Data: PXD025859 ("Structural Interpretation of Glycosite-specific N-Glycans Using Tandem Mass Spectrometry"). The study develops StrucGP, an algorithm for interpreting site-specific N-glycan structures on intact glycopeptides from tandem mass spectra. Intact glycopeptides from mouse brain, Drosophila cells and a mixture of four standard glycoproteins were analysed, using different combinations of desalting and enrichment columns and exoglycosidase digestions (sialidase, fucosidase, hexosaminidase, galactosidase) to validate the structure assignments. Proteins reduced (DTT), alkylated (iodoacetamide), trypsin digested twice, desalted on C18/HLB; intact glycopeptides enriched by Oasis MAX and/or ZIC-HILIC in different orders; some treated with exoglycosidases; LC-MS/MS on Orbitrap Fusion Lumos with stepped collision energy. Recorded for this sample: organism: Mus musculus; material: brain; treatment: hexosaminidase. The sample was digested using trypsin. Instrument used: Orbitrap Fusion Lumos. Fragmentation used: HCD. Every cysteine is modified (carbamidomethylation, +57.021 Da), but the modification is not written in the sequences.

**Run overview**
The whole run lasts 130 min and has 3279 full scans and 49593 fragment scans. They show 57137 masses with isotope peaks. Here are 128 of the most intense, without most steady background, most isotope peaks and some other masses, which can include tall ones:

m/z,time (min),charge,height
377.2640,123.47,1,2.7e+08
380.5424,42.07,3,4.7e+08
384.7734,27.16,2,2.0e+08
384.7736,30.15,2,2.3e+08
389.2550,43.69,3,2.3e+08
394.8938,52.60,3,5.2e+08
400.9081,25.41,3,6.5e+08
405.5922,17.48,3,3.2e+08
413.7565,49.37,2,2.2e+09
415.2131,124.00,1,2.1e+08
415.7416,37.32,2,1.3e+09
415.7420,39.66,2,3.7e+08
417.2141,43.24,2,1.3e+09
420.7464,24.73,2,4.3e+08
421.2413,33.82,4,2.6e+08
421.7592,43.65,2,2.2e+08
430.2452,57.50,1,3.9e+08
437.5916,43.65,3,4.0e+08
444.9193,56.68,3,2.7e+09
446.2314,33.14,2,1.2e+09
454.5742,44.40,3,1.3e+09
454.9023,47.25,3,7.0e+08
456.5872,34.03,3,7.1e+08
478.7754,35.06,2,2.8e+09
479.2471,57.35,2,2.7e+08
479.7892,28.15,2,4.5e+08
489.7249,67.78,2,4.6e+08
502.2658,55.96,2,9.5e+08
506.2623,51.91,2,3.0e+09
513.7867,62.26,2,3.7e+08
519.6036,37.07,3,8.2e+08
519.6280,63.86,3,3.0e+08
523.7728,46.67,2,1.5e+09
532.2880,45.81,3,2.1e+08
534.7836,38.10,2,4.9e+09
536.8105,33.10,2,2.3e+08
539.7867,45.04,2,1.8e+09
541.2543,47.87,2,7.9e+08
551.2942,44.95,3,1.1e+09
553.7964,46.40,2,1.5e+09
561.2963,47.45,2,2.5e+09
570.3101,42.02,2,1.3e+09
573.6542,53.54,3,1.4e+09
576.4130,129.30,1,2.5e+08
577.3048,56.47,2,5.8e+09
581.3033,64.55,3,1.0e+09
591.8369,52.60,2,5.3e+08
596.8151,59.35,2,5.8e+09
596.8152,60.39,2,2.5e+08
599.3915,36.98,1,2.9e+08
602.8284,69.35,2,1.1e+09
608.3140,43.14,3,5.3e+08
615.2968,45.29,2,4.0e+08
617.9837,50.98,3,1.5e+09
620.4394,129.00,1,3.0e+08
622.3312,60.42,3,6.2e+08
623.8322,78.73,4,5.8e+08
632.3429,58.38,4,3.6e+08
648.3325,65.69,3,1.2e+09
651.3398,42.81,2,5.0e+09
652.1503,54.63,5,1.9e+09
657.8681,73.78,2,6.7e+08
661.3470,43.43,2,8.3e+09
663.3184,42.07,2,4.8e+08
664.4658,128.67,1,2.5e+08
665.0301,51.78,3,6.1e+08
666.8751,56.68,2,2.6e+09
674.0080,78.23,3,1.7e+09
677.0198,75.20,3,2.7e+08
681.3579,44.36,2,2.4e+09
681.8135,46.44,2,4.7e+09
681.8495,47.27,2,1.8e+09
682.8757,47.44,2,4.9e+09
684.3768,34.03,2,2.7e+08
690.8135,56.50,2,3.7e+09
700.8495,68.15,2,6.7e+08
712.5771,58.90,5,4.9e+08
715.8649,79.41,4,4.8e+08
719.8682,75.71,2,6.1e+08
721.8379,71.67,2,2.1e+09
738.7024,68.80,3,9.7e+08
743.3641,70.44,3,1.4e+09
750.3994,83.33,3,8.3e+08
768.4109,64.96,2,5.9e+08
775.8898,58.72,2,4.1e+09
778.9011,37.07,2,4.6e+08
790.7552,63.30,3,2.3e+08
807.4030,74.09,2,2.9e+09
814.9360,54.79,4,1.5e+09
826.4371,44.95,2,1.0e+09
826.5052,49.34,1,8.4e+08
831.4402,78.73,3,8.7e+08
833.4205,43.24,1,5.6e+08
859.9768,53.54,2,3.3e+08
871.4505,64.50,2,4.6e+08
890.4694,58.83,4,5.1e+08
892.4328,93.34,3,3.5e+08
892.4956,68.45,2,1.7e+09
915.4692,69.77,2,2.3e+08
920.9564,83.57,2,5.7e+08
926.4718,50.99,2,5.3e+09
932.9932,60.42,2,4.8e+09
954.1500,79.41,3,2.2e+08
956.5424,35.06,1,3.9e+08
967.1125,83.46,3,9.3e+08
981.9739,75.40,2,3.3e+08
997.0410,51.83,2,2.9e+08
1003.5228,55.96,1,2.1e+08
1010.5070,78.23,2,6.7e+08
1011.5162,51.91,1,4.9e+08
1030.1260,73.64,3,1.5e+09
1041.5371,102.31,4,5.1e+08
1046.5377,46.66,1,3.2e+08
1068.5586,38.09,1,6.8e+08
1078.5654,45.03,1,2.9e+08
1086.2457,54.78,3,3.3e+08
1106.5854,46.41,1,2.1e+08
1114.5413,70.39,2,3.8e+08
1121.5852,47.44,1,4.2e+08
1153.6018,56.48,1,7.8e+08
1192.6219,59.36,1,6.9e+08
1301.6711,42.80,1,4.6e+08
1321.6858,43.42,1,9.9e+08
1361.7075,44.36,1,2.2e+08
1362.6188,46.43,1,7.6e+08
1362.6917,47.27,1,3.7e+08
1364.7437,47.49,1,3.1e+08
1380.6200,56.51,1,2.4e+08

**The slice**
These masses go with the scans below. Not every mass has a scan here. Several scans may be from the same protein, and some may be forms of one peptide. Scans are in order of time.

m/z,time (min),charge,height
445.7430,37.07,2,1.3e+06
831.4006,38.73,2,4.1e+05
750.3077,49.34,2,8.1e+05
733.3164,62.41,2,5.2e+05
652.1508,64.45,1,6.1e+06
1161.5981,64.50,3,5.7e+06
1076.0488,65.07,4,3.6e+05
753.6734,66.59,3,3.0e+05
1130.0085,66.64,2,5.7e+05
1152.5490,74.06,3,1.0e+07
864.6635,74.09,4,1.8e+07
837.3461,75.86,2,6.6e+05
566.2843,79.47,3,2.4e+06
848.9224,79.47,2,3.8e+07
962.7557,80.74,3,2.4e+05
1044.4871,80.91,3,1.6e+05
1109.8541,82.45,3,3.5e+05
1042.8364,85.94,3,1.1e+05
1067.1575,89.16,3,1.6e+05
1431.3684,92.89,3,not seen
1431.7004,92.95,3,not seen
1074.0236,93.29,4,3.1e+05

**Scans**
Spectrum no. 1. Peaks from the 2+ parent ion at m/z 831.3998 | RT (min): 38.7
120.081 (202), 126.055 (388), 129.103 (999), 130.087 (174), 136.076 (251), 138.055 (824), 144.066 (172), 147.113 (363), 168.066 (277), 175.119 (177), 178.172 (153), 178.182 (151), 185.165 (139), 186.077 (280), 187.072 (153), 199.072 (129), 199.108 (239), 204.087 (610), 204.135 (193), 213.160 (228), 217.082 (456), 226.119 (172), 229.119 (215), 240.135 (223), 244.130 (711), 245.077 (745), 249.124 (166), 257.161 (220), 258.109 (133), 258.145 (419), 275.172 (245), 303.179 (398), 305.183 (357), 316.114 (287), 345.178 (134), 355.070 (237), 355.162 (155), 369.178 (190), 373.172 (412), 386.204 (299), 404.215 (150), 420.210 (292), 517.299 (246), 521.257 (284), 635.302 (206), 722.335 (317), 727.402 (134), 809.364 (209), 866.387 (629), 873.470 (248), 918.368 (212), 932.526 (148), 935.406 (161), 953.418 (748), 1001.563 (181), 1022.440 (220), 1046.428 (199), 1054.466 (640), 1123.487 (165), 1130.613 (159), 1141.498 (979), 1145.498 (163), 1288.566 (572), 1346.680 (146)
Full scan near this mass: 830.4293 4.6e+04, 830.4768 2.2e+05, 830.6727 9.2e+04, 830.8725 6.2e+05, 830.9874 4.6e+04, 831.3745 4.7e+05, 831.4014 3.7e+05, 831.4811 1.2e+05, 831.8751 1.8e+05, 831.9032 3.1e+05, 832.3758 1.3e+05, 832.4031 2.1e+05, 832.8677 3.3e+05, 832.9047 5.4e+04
Ions assigned: 129.103: y1-18 | 130.087: y1-17 | 147.113: y1 | 217.082: a2 | 245.077: b2 | 257.161: y2-18 | 258.145: y2-17 | 275.172: y2 | 316.114: b3 | 386.204: y3-18 | 404.215: y3 | 517.299: y4 | 727.402: y6-17 | 873.470: y7 | 918.368: b8 | 1001.563: y8 | 1046.428: b9 | 1130.613: y9 | 1145.498: b10 | 1346.680: y11
First choice: DEASEEKEQVLEQK (0.99)
Source protein: Microtubule-associated protein 1A (Map1a, Q9QYR6)

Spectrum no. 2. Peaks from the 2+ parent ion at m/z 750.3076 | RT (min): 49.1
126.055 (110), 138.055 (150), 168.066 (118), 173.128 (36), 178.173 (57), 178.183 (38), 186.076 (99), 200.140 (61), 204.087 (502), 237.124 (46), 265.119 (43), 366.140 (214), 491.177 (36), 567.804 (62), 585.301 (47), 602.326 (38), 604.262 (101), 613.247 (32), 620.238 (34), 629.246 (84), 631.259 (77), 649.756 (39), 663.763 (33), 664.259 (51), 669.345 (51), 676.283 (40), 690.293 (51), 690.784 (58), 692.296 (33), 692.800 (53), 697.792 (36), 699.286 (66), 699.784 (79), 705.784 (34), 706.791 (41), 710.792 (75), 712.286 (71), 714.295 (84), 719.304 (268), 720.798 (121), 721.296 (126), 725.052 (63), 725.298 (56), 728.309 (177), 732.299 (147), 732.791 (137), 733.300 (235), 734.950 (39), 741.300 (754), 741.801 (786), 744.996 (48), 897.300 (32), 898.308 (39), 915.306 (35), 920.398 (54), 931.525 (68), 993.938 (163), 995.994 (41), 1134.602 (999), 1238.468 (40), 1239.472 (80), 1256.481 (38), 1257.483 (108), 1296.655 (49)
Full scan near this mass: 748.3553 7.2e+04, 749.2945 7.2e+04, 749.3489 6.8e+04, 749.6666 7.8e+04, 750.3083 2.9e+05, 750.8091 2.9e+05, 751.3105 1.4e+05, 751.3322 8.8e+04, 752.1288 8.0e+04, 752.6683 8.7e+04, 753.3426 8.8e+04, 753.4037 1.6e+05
Ions assigned: no assignments
First choice: unassigned

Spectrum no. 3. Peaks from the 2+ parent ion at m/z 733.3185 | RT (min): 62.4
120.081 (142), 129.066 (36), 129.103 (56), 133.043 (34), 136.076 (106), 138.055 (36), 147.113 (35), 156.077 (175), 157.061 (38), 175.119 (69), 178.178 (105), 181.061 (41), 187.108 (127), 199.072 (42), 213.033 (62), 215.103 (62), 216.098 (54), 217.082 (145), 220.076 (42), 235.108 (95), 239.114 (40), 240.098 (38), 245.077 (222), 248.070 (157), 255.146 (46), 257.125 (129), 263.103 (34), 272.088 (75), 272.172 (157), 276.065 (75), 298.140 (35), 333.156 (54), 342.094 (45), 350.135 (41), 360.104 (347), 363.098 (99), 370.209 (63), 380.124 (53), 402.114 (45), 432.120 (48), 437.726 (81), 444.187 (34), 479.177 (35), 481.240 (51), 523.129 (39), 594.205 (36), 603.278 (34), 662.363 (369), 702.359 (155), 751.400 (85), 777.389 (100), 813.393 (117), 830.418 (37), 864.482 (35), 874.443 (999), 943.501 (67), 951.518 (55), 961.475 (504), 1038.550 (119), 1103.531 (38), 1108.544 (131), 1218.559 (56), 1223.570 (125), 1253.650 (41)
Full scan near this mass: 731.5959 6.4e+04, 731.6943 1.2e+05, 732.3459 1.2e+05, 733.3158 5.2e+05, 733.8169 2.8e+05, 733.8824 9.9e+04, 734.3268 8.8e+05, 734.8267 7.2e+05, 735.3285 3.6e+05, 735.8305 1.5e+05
Ions assigned: 120.081: immonium F | 133.043: immonium C(cam) | 156.077: y1 | 220.076: a2 | 239.114: y2-18 | 248.070: b2 | 257.125: y2 | 333.156: internal-QGF | 363.098: b3 | 370.209: y3 | 481.240: y4-17 | 523.129: b4 | 702.359: y6 | 813.393: y7-17 | 830.418: y7 | 943.501: y8 | 1103.531: y9 | 1218.559: y10
First choice: SCDCLQGFQLTH (0.99)
Source protein: Tubulin beta-2A chain (Tubb2a, Q7TMM9) (or a close relative)

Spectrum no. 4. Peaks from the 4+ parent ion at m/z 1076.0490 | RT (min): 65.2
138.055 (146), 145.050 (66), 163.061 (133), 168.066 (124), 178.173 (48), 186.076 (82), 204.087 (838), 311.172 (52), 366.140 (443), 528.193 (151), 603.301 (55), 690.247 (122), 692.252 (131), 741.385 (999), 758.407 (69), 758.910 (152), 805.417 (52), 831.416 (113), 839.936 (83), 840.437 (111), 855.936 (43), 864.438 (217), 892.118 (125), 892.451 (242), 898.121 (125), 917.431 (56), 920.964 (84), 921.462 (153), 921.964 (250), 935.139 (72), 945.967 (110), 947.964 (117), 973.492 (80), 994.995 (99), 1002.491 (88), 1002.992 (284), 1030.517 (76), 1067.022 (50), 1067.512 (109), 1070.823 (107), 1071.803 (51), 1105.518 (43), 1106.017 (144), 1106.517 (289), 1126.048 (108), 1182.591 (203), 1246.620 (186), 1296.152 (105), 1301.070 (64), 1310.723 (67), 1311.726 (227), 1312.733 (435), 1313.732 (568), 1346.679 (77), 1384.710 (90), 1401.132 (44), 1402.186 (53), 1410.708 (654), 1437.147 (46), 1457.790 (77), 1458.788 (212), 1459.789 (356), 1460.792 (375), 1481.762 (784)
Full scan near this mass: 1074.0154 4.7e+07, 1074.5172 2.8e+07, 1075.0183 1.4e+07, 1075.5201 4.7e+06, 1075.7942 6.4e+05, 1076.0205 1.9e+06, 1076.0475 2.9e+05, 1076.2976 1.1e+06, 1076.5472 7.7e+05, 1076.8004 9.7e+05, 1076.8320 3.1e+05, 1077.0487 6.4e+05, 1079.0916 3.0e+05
Ions assigned: 741.385: y13^2 | 805.417: y14^2 | 831.416: b24^3 | 855.936: y15^2 | 864.438: b25^3 | 898.121: b26^3 | 917.431: y7 | 947.964: b18^2 | 1030.517: y8 | 1126.048: b22^2 | 1182.591: b23^2 | 1246.620: b24^2 | 1296.152: b25^2 | 1346.679: b26^2 | 1384.710: y12 | 1402.186: b27-17^2 | 1410.708: b27^2 | 1481.762: y13
First choice: DTELGEKPLPADASEQGRPSTAIQVTQPPASVLEQEQVER (0.90)
Source protein: Microtubule-associated protein 1A (Map1a, Q9QYR6)

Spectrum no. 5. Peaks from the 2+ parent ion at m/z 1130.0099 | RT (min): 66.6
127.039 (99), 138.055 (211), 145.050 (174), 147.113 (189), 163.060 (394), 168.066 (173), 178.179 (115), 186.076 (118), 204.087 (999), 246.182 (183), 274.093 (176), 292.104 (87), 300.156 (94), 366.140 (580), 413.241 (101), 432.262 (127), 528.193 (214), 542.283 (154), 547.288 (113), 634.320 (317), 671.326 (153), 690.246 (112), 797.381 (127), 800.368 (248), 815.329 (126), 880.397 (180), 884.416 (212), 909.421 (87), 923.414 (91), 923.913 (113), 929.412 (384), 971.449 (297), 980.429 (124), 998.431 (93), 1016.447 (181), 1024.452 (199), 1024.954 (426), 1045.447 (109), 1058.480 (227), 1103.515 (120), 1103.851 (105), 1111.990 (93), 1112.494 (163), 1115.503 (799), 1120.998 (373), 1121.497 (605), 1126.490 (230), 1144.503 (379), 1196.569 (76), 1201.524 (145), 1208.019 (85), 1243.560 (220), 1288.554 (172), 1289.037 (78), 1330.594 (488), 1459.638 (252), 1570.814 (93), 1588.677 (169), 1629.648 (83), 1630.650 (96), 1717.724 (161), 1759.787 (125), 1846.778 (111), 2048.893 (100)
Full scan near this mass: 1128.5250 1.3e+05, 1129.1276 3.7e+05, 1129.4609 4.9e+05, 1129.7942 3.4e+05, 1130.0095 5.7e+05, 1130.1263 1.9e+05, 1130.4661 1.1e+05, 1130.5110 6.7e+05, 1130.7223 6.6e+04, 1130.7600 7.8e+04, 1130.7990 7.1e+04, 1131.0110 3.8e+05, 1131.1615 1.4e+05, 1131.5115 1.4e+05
Ions assigned: 147.113: y1 | 246.182: y2 | 300.156: b3 | 413.241: b4 | 432.262: y3 | 542.283: b5 | 547.288: y4 | 634.320: y5 | 671.326: b6 | 797.381: y6 | 800.368: b7 | 884.416: y7 | 929.412: b8 | 971.449: y8 | 980.429: y17^2 | 998.431: b9-18 | 1016.447: b9 | 1058.480: y9 | 1115.503: y10 | 1120.998: prec-18^2 | 1121.497: prec-17^2 | 1126.490: b10-18 | 1144.503: b10 | 1201.524: b11 | 1243.560: y11 | 1288.554: b12 | 1330.594: y12 | 1459.638: y13 | 1588.677: y14 | 1717.724: y15 | 1846.778: y16
First choice: VAELEEEQ[Deamidated]SQGSSSYSDWVK (0.99)
Source protein: Microtubule-associated protein 1A (Map1a, Q9QYR6)

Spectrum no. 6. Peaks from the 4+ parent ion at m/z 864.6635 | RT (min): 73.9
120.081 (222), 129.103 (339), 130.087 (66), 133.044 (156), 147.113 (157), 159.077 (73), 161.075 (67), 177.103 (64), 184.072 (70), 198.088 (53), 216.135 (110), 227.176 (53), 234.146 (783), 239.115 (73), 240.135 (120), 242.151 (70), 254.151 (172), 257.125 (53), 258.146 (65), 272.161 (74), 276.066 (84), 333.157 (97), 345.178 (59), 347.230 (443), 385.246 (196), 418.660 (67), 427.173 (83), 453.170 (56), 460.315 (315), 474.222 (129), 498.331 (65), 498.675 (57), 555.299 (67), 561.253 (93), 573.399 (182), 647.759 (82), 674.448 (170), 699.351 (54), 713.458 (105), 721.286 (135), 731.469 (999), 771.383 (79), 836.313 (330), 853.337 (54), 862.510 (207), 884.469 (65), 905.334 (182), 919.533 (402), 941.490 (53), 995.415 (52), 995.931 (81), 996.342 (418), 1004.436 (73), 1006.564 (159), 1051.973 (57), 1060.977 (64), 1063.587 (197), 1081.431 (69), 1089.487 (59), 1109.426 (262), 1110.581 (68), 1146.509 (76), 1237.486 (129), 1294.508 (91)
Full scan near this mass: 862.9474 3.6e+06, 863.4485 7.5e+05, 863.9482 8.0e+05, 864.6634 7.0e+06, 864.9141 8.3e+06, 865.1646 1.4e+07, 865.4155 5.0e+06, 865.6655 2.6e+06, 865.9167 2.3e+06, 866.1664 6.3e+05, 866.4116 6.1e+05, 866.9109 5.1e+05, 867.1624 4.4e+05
Ions assigned: 120.081: immonium F | 129.103: y1-18 | 130.087: y1-17 | 133.044: immonium C(cam) | 147.113: y1 | 159.077: internal-GT | 216.135: y2-18 | 227.176: internal-LL | 234.146: y2 | 239.115: internal-TH | 240.135: b2-18 | 242.151: internal-LQ | 254.151: internal-GTL-18 | 258.146: b2 | 272.161: internal-GTL | 276.066: internal-CD | 333.157: internal-QGF | 345.178: b3 | 347.230: y3 | 385.246: internal-GTLL | 418.660: b7^2 | 460.315: y4 | 474.222: b4 | 498.675: b8^2 | 561.253: b5 | 573.399: y5 | 647.759: b11^2 | 674.448: y6 | 713.458: y7-18 | 721.286: b6 | 731.469: y7 | 836.313: b7 | 862.510: y8 | 919.533: y9 | 996.342: b8 | 1004.436: b17^2 | 1006.564: y10 | 1051.973: b18-18^2 | 1060.977: b18^2 | 1063.587: y11 | 1081.431: a9 | 1089.487: b19^2 | 1109.426: b9 | 1146.509: b21^2 | 1237.486: b10 | 1294.508: b11
First choice: KESESCDCLQGFQLTHSLGGGTGSGMGTLLISK (0.99)
Source protein: Tubulin beta-2A chain (Tubb2a, Q7TMM9) (or a close relative)

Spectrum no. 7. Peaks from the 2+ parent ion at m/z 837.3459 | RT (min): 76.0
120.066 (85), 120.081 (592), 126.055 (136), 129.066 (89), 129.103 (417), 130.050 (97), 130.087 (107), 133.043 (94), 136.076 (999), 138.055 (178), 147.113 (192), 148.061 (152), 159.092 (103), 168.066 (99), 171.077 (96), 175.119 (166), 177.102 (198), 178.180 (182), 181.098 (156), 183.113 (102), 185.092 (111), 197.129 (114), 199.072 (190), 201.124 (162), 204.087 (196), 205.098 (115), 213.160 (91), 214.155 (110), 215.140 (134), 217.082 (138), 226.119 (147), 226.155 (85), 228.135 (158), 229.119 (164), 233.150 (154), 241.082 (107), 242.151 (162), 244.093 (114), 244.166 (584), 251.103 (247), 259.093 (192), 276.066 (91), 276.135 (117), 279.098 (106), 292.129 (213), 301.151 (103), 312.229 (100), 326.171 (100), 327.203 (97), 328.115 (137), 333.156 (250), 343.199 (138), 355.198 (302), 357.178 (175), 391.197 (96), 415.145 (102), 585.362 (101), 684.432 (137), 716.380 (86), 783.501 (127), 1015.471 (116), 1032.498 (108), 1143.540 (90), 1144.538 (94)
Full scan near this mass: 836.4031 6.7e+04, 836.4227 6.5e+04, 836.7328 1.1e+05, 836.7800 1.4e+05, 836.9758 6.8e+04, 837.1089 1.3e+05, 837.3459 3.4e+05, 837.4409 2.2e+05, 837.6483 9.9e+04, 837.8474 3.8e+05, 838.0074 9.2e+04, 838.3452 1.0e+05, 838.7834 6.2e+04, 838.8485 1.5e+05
Ions assigned: 120.066: y1 | 120.081: immonium F | 133.043: immonium C(cam) | 199.072: b2-18 | 215.140: y2-18 | 217.082: b2 | 233.150: y2 | 328.115: b3-18 | 343.199: y3-18 | 415.145: b4-18
First choice: ESESCDCLQGFQLT (0.60)
Source protein: Tubulin beta-2A chain (Tubb2a, Q7TMM9) (or a close relative), if the peptide is right

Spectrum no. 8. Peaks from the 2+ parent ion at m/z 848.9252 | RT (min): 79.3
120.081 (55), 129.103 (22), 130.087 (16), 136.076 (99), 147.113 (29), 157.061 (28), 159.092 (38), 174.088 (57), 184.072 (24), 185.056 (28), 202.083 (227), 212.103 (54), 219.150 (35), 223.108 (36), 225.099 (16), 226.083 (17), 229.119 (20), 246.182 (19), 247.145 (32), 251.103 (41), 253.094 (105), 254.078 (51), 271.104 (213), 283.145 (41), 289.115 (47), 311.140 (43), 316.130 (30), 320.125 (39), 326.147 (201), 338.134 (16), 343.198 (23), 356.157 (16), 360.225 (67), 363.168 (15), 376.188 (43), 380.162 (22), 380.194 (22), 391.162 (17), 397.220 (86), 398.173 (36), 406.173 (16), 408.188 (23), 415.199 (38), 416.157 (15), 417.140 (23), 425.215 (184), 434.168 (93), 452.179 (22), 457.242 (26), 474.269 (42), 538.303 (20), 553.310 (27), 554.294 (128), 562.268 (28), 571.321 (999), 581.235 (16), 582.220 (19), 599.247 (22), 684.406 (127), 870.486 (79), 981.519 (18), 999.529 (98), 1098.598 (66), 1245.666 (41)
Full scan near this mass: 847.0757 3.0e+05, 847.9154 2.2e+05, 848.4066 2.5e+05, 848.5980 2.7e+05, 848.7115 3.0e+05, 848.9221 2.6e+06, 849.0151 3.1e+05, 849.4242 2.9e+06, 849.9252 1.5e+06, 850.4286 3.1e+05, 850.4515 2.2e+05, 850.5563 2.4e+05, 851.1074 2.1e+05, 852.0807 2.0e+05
Ions assigned: 120.081: immonium F | 129.103: y1-18 | 130.087: y1-17 | 136.076: immonium Y | 147.113: y1 | 159.092: immonium W | 174.088: a2 | 184.072: b2-18 | 185.056: b2-17 | 202.083: b2 | 212.103: internal-PN | 219.150: internal-FV-28 | 223.108: internal-SY-28 | 229.119: internal-VE | 246.182: y2 | 247.145: internal-FV | 251.103: internal-SY | 271.104: b3-18 | 283.145: internal-YF-28 | 289.115: b3 | 311.140: internal-YF | 316.130: internal-EW | 320.125: internal-SSY-18 | 326.147: internal-PNN | 338.134: internal-SSY | 343.198: y3-17 | 360.225: y3 | 376.188: internal-FVE | 380.162: internal-SYF-18 | 398.173: internal-SYF | 415.199: internal-VEW | 425.215: internal-PNNV | 434.168: b4-18 | 452.179: b4 | 457.242: y4-17 | 474.269: y4 | 554.294: y5-17 | 562.268: internal-FVEW | 571.321: y5 | 581.235: b5-18 | 582.220: b5-17 | 599.247: b5 | 684.406: y6 | 870.486: y7 | 981.519: y8-18 | 999.529: y8 | 1098.598: y9 | 1245.666: y10
First choice: NSSYFVEWIPNNVK (0.99)
Source protein: Tubulin beta-2A chain (Tubb2a, Q7TMM9) (or a close relative)

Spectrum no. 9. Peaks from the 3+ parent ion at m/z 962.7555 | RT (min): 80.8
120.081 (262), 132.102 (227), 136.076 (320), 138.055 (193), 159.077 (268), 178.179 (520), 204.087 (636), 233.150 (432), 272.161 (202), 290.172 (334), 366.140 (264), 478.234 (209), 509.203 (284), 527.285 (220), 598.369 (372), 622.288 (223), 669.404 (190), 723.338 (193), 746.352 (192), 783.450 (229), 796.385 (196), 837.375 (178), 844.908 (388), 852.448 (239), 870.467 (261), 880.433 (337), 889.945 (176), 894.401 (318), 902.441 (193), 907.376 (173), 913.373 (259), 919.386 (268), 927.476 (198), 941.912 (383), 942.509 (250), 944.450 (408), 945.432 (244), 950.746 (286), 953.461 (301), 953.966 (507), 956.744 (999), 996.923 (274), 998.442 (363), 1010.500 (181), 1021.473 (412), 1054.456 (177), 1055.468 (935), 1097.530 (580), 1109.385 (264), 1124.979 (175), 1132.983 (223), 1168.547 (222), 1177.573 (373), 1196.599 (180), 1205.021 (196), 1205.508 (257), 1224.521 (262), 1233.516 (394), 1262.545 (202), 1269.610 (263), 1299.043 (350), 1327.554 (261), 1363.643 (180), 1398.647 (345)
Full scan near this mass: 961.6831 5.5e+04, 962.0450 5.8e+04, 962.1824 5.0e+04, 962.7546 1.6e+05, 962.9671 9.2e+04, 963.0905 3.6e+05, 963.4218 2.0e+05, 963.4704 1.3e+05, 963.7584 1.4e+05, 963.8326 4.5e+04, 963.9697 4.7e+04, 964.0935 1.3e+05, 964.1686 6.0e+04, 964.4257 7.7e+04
Ions assigned: 120.081: immonium F | 132.102: y1 | 233.150: y2 | 272.161: y3-18 | 290.172: y3 | 478.234: y5 | 622.288: y7 | 723.338: y8 | 837.375: y10 | 880.433: y19-18^2 | 894.401: y11 | 944.450: y20-18^2 | 953.461: y20^2 | 953.966: y20^2+i | 956.744: prec-18^3 | 996.923: b17^2 | 1109.385: b9 | 1132.983: b21^2 | 1205.021: b23^2 | 1224.521: b24-18^2 | 1233.516: b24^2 | 1262.545: y25-17^2 | 1299.043: b25^2 | 1327.554: b26^2
First choice: ESESCDCLQGFQLTHSLGGGTGSGMGTL (0.90)
Source protein: Tubulin beta-2A chain (Tubb2a, Q7TMM9) (or a close relative)

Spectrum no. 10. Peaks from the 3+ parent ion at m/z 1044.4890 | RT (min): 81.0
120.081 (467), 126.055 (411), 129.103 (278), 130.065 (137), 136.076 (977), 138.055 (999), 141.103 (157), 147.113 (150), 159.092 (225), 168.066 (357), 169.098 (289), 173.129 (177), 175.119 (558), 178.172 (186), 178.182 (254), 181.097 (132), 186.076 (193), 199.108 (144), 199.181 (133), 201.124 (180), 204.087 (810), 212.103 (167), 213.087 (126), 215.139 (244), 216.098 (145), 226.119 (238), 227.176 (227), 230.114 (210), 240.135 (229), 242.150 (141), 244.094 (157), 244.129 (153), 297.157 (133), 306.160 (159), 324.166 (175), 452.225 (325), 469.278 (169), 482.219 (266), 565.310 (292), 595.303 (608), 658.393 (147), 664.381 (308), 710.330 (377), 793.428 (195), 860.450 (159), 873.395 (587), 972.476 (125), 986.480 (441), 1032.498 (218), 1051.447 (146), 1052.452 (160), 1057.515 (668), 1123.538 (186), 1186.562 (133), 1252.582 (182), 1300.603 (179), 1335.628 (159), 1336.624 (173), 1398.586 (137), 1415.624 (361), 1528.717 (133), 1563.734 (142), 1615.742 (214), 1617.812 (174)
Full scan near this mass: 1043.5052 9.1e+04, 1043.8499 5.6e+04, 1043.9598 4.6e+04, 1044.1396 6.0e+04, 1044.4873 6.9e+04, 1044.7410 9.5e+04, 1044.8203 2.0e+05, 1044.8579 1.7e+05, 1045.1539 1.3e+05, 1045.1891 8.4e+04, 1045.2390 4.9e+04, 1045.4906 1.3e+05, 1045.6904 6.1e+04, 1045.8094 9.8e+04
Ions assigned: 120.081: immonium F | 136.076: immonium Y | 169.098: b2-18 | 173.129: internal-SI-28 | 175.119: y1 | 201.124: internal-SI | 216.098: internal-NT | 242.150: internal-QL | 244.094: internal-EN | 306.160: b3-18 | 324.166: b3 | 452.225: b4 | 482.219: y3 | 565.310: b5 | 595.303: y4 | 664.381: b6 | 710.330: y5 | 793.428: b7 | 873.395: y6 | 986.480: y7 | 1057.515: y8 | 1123.538: b10 | 1186.562: y9 | 1252.582: b11 | 1300.603: y10 | 1335.628: b12-18 | 1336.624: b12-18+i | 1415.624: y11 | 1528.717: y12 | 1615.742: y13
First choice: SVHQLVENTDETYSIDNEALYDICFR (0.99)
Source protein: Tubulin beta-2A chain (Tubb2a, Q7TMM9)

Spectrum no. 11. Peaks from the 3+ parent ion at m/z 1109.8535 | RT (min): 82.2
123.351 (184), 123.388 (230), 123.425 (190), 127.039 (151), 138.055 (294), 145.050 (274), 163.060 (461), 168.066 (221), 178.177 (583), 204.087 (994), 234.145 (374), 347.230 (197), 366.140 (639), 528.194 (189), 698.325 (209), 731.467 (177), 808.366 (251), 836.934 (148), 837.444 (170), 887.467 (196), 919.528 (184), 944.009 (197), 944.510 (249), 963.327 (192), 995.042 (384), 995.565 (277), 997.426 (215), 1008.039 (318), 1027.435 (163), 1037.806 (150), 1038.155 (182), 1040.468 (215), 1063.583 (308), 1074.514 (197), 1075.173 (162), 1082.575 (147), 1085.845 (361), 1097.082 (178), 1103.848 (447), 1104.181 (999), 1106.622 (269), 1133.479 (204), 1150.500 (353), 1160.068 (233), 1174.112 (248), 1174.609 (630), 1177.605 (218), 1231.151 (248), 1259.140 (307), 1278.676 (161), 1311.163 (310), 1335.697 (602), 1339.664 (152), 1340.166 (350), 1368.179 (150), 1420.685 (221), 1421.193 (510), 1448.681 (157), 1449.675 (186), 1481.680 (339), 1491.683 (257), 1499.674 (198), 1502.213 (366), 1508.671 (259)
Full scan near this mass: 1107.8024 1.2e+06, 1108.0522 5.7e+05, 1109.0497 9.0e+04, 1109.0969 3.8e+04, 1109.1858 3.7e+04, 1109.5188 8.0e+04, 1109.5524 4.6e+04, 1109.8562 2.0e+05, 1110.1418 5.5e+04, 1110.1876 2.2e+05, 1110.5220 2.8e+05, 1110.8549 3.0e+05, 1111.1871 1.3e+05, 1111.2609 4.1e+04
Relative to scan 6, the neutral mass is about 128.09 Da lighter. The peaks in common include that scan's y2, y3, y7, y9 and y11.
Ions assigned: 234.145: y2 | 347.230: y3 | 731.467: y7 | 836.934: y18^2 | 887.467: y19^2 | 919.528: y9 | 944.009: y20^2 | 944.510: y20^2+i | 963.327: b8-18 | 1008.039: y21^2 | 1063.583: y11 | 1103.848: prec-18^3 | 1104.181: prec-17^3 | 1174.112: y24^2 | 1174.609: y24^2+i | 1278.676: y14 | 1335.697: y15 | 1368.179: y27^2
First choice: ESESCDCLQGFQLTHSLGGGTGSGMGTLLISK (0.90)
Source protein: Tubulin beta-2A chain (Tubb2a, Q7TMM9) (or a close relative)

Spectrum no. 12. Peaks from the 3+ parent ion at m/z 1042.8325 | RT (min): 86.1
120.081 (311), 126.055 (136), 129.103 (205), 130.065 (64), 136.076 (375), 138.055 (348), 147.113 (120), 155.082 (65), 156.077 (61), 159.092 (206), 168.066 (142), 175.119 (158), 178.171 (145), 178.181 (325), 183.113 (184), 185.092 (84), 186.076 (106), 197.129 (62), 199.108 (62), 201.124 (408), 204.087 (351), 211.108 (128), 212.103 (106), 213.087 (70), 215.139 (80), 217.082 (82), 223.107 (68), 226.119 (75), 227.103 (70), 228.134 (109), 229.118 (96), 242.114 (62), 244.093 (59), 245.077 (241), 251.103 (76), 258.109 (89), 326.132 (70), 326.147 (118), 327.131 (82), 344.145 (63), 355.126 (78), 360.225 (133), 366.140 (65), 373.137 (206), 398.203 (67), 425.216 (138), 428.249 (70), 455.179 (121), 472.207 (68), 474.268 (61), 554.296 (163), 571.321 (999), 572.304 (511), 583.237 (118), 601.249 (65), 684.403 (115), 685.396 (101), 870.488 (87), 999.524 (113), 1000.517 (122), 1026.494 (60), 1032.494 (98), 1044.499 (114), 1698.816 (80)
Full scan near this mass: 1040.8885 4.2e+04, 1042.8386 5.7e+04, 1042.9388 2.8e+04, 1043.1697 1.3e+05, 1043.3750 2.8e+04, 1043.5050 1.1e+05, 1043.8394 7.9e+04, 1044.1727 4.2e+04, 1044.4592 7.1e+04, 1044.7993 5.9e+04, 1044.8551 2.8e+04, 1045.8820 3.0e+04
Ions assigned: 120.081: immonium F | 129.103: y1-18 | 136.076: immonium Y | 147.113: y1 | 159.092: immonium W | 201.124: a2 | 211.108: b2-18 | 229.118: b2 | 326.132: b3-18 | 326.147: internal-PNN | 344.145: b3 | 355.126: internal-DEQ-18 | 360.225: y3 | 373.137: internal-DEQ | 425.216: internal-PNNV | 455.179: b4-18 | 472.207: internal-VDEQ | 474.268: y4 | 554.296: y5-17 | 571.321: y5 | 583.237: b5-18 | 601.249: b5 | 684.403: y6 | 870.488: y7 | 999.524: y8
First choice: EVDEQMLN[Deamidated]VQNKN[Deamidated]SSYFVEWIPNNVK (0.15); alternatively EVDEQMLN[Deamidated]VQN[Deamidated]KNSSYFVEWIPNNVK (0.15); alternatively EVDEQMLNVQN[Deamidated]KN[Deamidated]SSYFVEWIPNNVK (0.15); alternatively EVDEQMLN[Deamidated]VQ[Deamidated]NKNSSYFVEWIPNNVK (0.10)
Source protein: Tubulin beta-2A chain (Tubb2a, Q7TMM9) (or a close relative), if the peptide is right

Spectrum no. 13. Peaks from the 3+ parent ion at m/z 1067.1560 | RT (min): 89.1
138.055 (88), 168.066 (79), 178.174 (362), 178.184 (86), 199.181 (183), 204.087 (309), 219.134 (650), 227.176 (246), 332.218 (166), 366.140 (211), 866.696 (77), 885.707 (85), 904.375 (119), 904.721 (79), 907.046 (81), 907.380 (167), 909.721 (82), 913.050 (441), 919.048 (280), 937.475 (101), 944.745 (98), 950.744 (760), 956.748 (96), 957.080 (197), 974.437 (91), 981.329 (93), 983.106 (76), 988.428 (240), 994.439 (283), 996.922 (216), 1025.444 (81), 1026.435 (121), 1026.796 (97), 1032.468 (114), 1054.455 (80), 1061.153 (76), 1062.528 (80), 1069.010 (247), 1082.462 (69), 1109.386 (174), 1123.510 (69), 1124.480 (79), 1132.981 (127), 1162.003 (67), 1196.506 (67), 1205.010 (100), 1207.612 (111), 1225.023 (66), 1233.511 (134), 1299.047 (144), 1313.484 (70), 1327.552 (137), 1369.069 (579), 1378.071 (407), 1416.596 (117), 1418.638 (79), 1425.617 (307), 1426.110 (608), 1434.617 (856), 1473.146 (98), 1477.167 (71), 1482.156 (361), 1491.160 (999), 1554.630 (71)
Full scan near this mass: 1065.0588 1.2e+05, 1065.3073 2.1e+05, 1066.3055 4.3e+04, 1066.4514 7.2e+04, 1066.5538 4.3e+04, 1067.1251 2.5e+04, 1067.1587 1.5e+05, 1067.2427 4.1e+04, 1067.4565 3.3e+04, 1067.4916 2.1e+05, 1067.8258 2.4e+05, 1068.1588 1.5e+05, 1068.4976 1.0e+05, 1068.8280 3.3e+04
Against scan 9, this peptide measures about 313.20 Da heavier. The peaks in common include scan 9's b9, b17^2, b21^2, b23^2, b24^2, b25^2 and b26^2. Moved by the same mass: scan 9's y11 to 1207.612 (y14 here).
Ions assigned: 199.181: internal-LL-28 | 219.134: y2 | 227.176: internal-LL | 332.218: y3 | 981.329: b8 | 988.428: b17-17^2 | 996.922: b17^2 | 1025.444: b18^2 | 1061.153: prec-18^3 | 1082.462: b20^2 | 1109.386: b9 | 1124.480: b21-17^2 | 1132.981: b21^2 | 1196.506: b23-17^2 | 1205.010: b23^2 | 1207.612: y14 | 1225.023: b24-17^2 | 1233.511: b24^2 | 1299.047: b25^2 | 1313.484: b11 | 1327.552: b26^2 | 1369.069: b27-18^2 | 1378.071: b27^2 | 1418.638: y28-18^2 | 1425.617: b28-18^2 | 1426.110: b28-17^2 | 1434.617: b28^2 | 1482.156: b29-18^2 | 1491.160: b29^2 | 1554.630: b13
First choice: ESESCDCLQGFQLTHSLGGGTGSGMGTLLIS (0.99)
Source protein: Tubulin beta-2A chain (Tubb2a, Q7TMM9) (or a close relative)

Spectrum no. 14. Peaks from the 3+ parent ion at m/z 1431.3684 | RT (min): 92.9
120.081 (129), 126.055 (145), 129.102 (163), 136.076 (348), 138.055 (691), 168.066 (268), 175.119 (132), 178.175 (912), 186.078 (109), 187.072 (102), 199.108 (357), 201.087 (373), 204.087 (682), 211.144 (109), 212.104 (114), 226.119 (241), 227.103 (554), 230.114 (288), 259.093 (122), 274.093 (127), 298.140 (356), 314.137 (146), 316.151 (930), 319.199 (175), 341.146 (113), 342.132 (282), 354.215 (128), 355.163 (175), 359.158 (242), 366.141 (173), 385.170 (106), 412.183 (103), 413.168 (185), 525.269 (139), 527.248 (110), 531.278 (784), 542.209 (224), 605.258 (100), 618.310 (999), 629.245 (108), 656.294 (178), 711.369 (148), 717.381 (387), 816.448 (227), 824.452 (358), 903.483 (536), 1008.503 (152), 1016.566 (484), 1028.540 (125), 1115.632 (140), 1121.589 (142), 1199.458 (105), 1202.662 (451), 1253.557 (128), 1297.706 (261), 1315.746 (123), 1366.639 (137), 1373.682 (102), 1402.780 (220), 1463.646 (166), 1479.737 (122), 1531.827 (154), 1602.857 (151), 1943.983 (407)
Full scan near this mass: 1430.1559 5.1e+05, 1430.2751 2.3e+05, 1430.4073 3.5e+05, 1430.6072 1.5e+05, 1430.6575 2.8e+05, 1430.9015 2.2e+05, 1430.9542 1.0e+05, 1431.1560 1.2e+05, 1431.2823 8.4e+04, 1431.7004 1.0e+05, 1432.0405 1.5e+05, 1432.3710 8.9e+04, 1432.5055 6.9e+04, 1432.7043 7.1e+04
Ions assigned: 120.081: immonium F | 129.102: y1-18 | 187.072: internal-DA | 199.108: internal-EP-28 | 201.087: internal-AE | 212.104: b2-18 | 226.119: internal-PQ | 227.103: internal-EP | 230.114: b2 | 298.140: internal-EPA | 314.137: internal-SPE | 319.199: y3 | 341.146: b3-18 | 342.132: b3-17 | 354.215: internal-PQK | 355.163: internal-QEP | 359.158: b3 | 385.170: internal-PDTA | 413.168: internal-PEDA | 527.248: b5 | 531.278: y5 | 542.209: internal-PEDAE | 618.310: y6 | 629.245: internal-PEDAES | 656.294: b6 | 711.369: internal-PQKDEL | 717.381: y7 | 816.448: y8 | 903.483: y9 | 1016.566: y10 | 1115.632: y11 | 1202.662: y12 | 1253.557: b11 | 1315.746: y13 | 1366.639: b12 | 1402.780: y14 | 1479.737: b13 | 1531.827: y15 | 1602.857: y16 | 1943.983: y19
First choice: TQEPAEPQKDELLGFTDQSFSPEDAESLSVLSVVSPDTAK (0.99)
Source protein: Microtubule-associated protein 1A (Map1a, Q9QYR6)

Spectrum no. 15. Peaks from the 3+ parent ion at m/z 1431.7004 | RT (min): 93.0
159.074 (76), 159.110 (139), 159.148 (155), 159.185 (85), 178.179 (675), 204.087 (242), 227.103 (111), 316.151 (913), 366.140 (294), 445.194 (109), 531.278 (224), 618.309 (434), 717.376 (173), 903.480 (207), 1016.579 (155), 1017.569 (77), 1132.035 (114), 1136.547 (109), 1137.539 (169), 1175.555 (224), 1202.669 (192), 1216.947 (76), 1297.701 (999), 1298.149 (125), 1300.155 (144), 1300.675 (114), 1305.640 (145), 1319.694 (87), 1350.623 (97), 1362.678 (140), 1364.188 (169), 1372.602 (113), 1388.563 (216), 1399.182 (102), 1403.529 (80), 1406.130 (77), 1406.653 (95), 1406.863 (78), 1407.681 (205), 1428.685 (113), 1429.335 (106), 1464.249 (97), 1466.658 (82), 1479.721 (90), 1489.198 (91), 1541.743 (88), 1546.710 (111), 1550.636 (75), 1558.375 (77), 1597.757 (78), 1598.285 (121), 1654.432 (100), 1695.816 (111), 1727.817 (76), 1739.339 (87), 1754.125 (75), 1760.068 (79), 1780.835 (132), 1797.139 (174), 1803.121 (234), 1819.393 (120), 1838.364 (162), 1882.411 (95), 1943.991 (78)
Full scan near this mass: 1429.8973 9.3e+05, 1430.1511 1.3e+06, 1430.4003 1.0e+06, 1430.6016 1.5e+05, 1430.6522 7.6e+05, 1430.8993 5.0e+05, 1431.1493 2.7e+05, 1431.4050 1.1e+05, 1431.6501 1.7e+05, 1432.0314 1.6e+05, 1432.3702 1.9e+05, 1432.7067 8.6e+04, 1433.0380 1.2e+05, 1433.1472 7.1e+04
Relative to scan 14, the neutral mass is about 1.00 Da heavier. Shared peaks include that scan's b13, y5, y6, y7, y9, y10, y12 and y19.
Ions assigned: 531.278: y5 | 618.309: y6 | 717.376: y7 | 903.480: y9 | 1016.579: y10 | 1132.035: b20^2 | 1175.555: b21^2 | 1202.669: y12 | 1305.640: y25^2 | 1372.602: b25-18^2 | 1399.182: y27-17^2 | 1407.681: y27^2 | 1479.721: b13 | 1695.816: b31^2 | 1739.339: b32^2 | 1819.393: y34^2 | 1838.364: b34^2 | 1943.991: y19
First choice: TQEPAEPQKDELLGFTDQ[Deamidated]SFSPEDAESLSVLSVVSPDTAK (0.65); alternatively TQEPAEPQKDELLGFTDQSFSPEDAESLSVLSVVSPDTAK isolated at M+1 (0.10); alternatively TQEPAEPQ[Deamidated]KDELLGFTDQSFSPEDAESLSVLSVVSPDTAK (0.05)
Source protein: Microtubule-associated protein 1A (Map1a, Q9QYR6), if the peptide is right

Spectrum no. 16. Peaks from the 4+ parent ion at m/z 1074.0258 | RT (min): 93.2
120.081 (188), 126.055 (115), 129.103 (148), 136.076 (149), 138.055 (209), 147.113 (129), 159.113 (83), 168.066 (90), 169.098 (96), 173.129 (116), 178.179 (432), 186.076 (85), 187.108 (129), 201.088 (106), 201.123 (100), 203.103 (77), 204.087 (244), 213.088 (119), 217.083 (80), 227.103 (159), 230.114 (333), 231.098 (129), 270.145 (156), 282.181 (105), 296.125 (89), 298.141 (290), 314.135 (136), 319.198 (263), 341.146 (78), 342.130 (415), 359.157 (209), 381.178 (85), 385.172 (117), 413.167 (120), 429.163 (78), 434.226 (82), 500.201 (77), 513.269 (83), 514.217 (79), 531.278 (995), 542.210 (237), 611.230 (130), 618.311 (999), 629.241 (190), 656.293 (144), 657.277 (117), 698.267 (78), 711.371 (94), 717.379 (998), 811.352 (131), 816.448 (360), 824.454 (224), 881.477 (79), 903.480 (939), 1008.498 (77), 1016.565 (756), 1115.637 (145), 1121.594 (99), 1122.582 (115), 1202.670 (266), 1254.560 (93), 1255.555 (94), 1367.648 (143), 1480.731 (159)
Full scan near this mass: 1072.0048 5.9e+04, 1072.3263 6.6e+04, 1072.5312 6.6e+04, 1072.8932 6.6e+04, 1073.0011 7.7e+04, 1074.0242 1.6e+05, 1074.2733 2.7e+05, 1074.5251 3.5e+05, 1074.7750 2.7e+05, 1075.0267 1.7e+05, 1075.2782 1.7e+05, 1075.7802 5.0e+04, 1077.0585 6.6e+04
Relative to scan 14, the neutral mass is about 0.99 Da heavier. Recurring here: scan 14's y5, y6, y7, y8, y9, y10, y11 and y12. Moved by the same mass: scan 14's b11 to 1254.560, b12 to 1367.648, b13 to 1480.731.
Ions assigned: 120.081: immonium F | 129.103: y1-18 | 147.113: y1 | 159.113: internal-SV-28 | 169.098: internal-PA | 187.108: internal-SV | 201.088: internal-AE | 201.123: y2-17 | 213.088: b2-17 | 217.083: internal-TD | 227.103: internal-EP | 230.114: b2 | 296.125: internal-SPE-18 | 298.141: internal-EPA | 314.135: internal-SPE | 319.198: y3 | 341.146: b3-18 | 342.130: b3-17 | 359.157: b3 | 385.172: internal-PDTA | 413.167: internal-PEDA | 429.163: internal-SPED | 434.226: y4 | 513.269: y5-18 | 531.278: y5 | 542.210: internal-PEDAE | 618.311: y6 | 629.241: internal-PEDAES | 656.293: b6 | 717.379: y7 | 816.448: y8 | 903.480: y9 | 1016.565: y10 | 1115.637: y11 | 1202.670: y12 | 1254.560: b11 | 1255.555: b11+i | 1367.648: b12 | 1480.731: b13
First choice: TQEPAEPQ[Deamidated]KDELLGFTDQSFSPEDAESLSVLSVVSPDTAK (0.75)
Source protein: Microtubule-associated protein 1A (Map1a, Q9QYR6), if the peptide is right

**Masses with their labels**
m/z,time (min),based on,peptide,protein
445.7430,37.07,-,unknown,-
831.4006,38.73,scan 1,DEASEEKEQVLEQK,Map1a
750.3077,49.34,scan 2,unknown,-
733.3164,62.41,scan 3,SCDCLQGFQLTH,Tubb2a (or a close relative)
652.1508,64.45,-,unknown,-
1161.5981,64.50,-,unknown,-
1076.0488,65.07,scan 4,DTELGEKPLPADASEQGRPSTAIQVTQPPASVLEQEQVER,Map1a
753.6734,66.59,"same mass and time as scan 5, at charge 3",VAELEEEQ[Deamidated]SQGSSSYSDWVK,Map1a
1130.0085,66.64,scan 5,VAELEEEQ[Deamidated]SQGSSSYSDWVK,Map1a
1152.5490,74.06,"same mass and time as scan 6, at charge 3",KESESCDCLQGFQLTHSLGGGTGSGMGTLLISK,Tubb2a (or a close relative)
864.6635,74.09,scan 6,KESESCDCLQGFQLTHSLGGGTGSGMGTLLISK,Tubb2a (or a close relative)
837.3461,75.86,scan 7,ESESCDCLQGFQLT (uncertain),"Tubb2a (or a close relative), if the peptide is right"
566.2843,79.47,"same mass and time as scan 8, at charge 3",NSSYFVEWIPNNVK,Tubb2a (or a close relative)
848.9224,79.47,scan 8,NSSYFVEWIPNNVK,Tubb2a (or a close relative)
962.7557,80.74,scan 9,ESESCDCLQGFQLTHSLGGGTGSGMGTL,Tubb2a (or a close relative)
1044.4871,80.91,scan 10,SVHQLVENTDETYSIDNEALYDICFR,Tubb2a
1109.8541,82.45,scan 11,ESESCDCLQGFQLTHSLGGGTGSGMGTLLISK,Tubb2a (or a close relative)
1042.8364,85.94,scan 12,EVDEQMLN[Deamidated]VQNKN[Deamidated]SSYFVEWIPNNVK (only a guess),"Tubb2a (or a close relative), if the peptide is right"
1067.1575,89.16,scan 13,ESESCDCLQGFQLTHSLGGGTGSGMGTLLIS,Tubb2a (or a close relative)
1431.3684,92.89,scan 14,TQEPAEPQKDELLGFTDQSFSPEDAESLSVLSVVSPDTAK,Map1a
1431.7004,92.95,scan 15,TQEPAEPQKDELLGFTDQ[Deamidated]SFSPEDAESLSVLSVVSPDTAK (uncertain),"Map1a, if the peptide is right"
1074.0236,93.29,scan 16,TQEPAEPQ[Deamidated]KDELLGFTDQSFSPEDAESLSVLSVVSPDTAK (uncertain),"Map1a, if the peptide is right"

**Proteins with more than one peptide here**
- Scans 1, 4, 5 and 14: 4 peptides of Microtubule-associated protein 1A (Map1a, Q9QYR6). These scans cover residues 106-125, 551-590, 1113-1152 and 1513-1526 of its 2776 residues. Scans 15 and 16 may belong here too.
- Scans 3, 6, 8, 9, 10, 11 and 13: 7 peptides of Tubulin beta-2A chain (Tubb2a, Q7TMM9). These scans cover residues 122-154, 188-213 and 337-350 of its 445 residues. 6 of the peptides could also come from a close relative. Scans 7 and 12 may belong here too.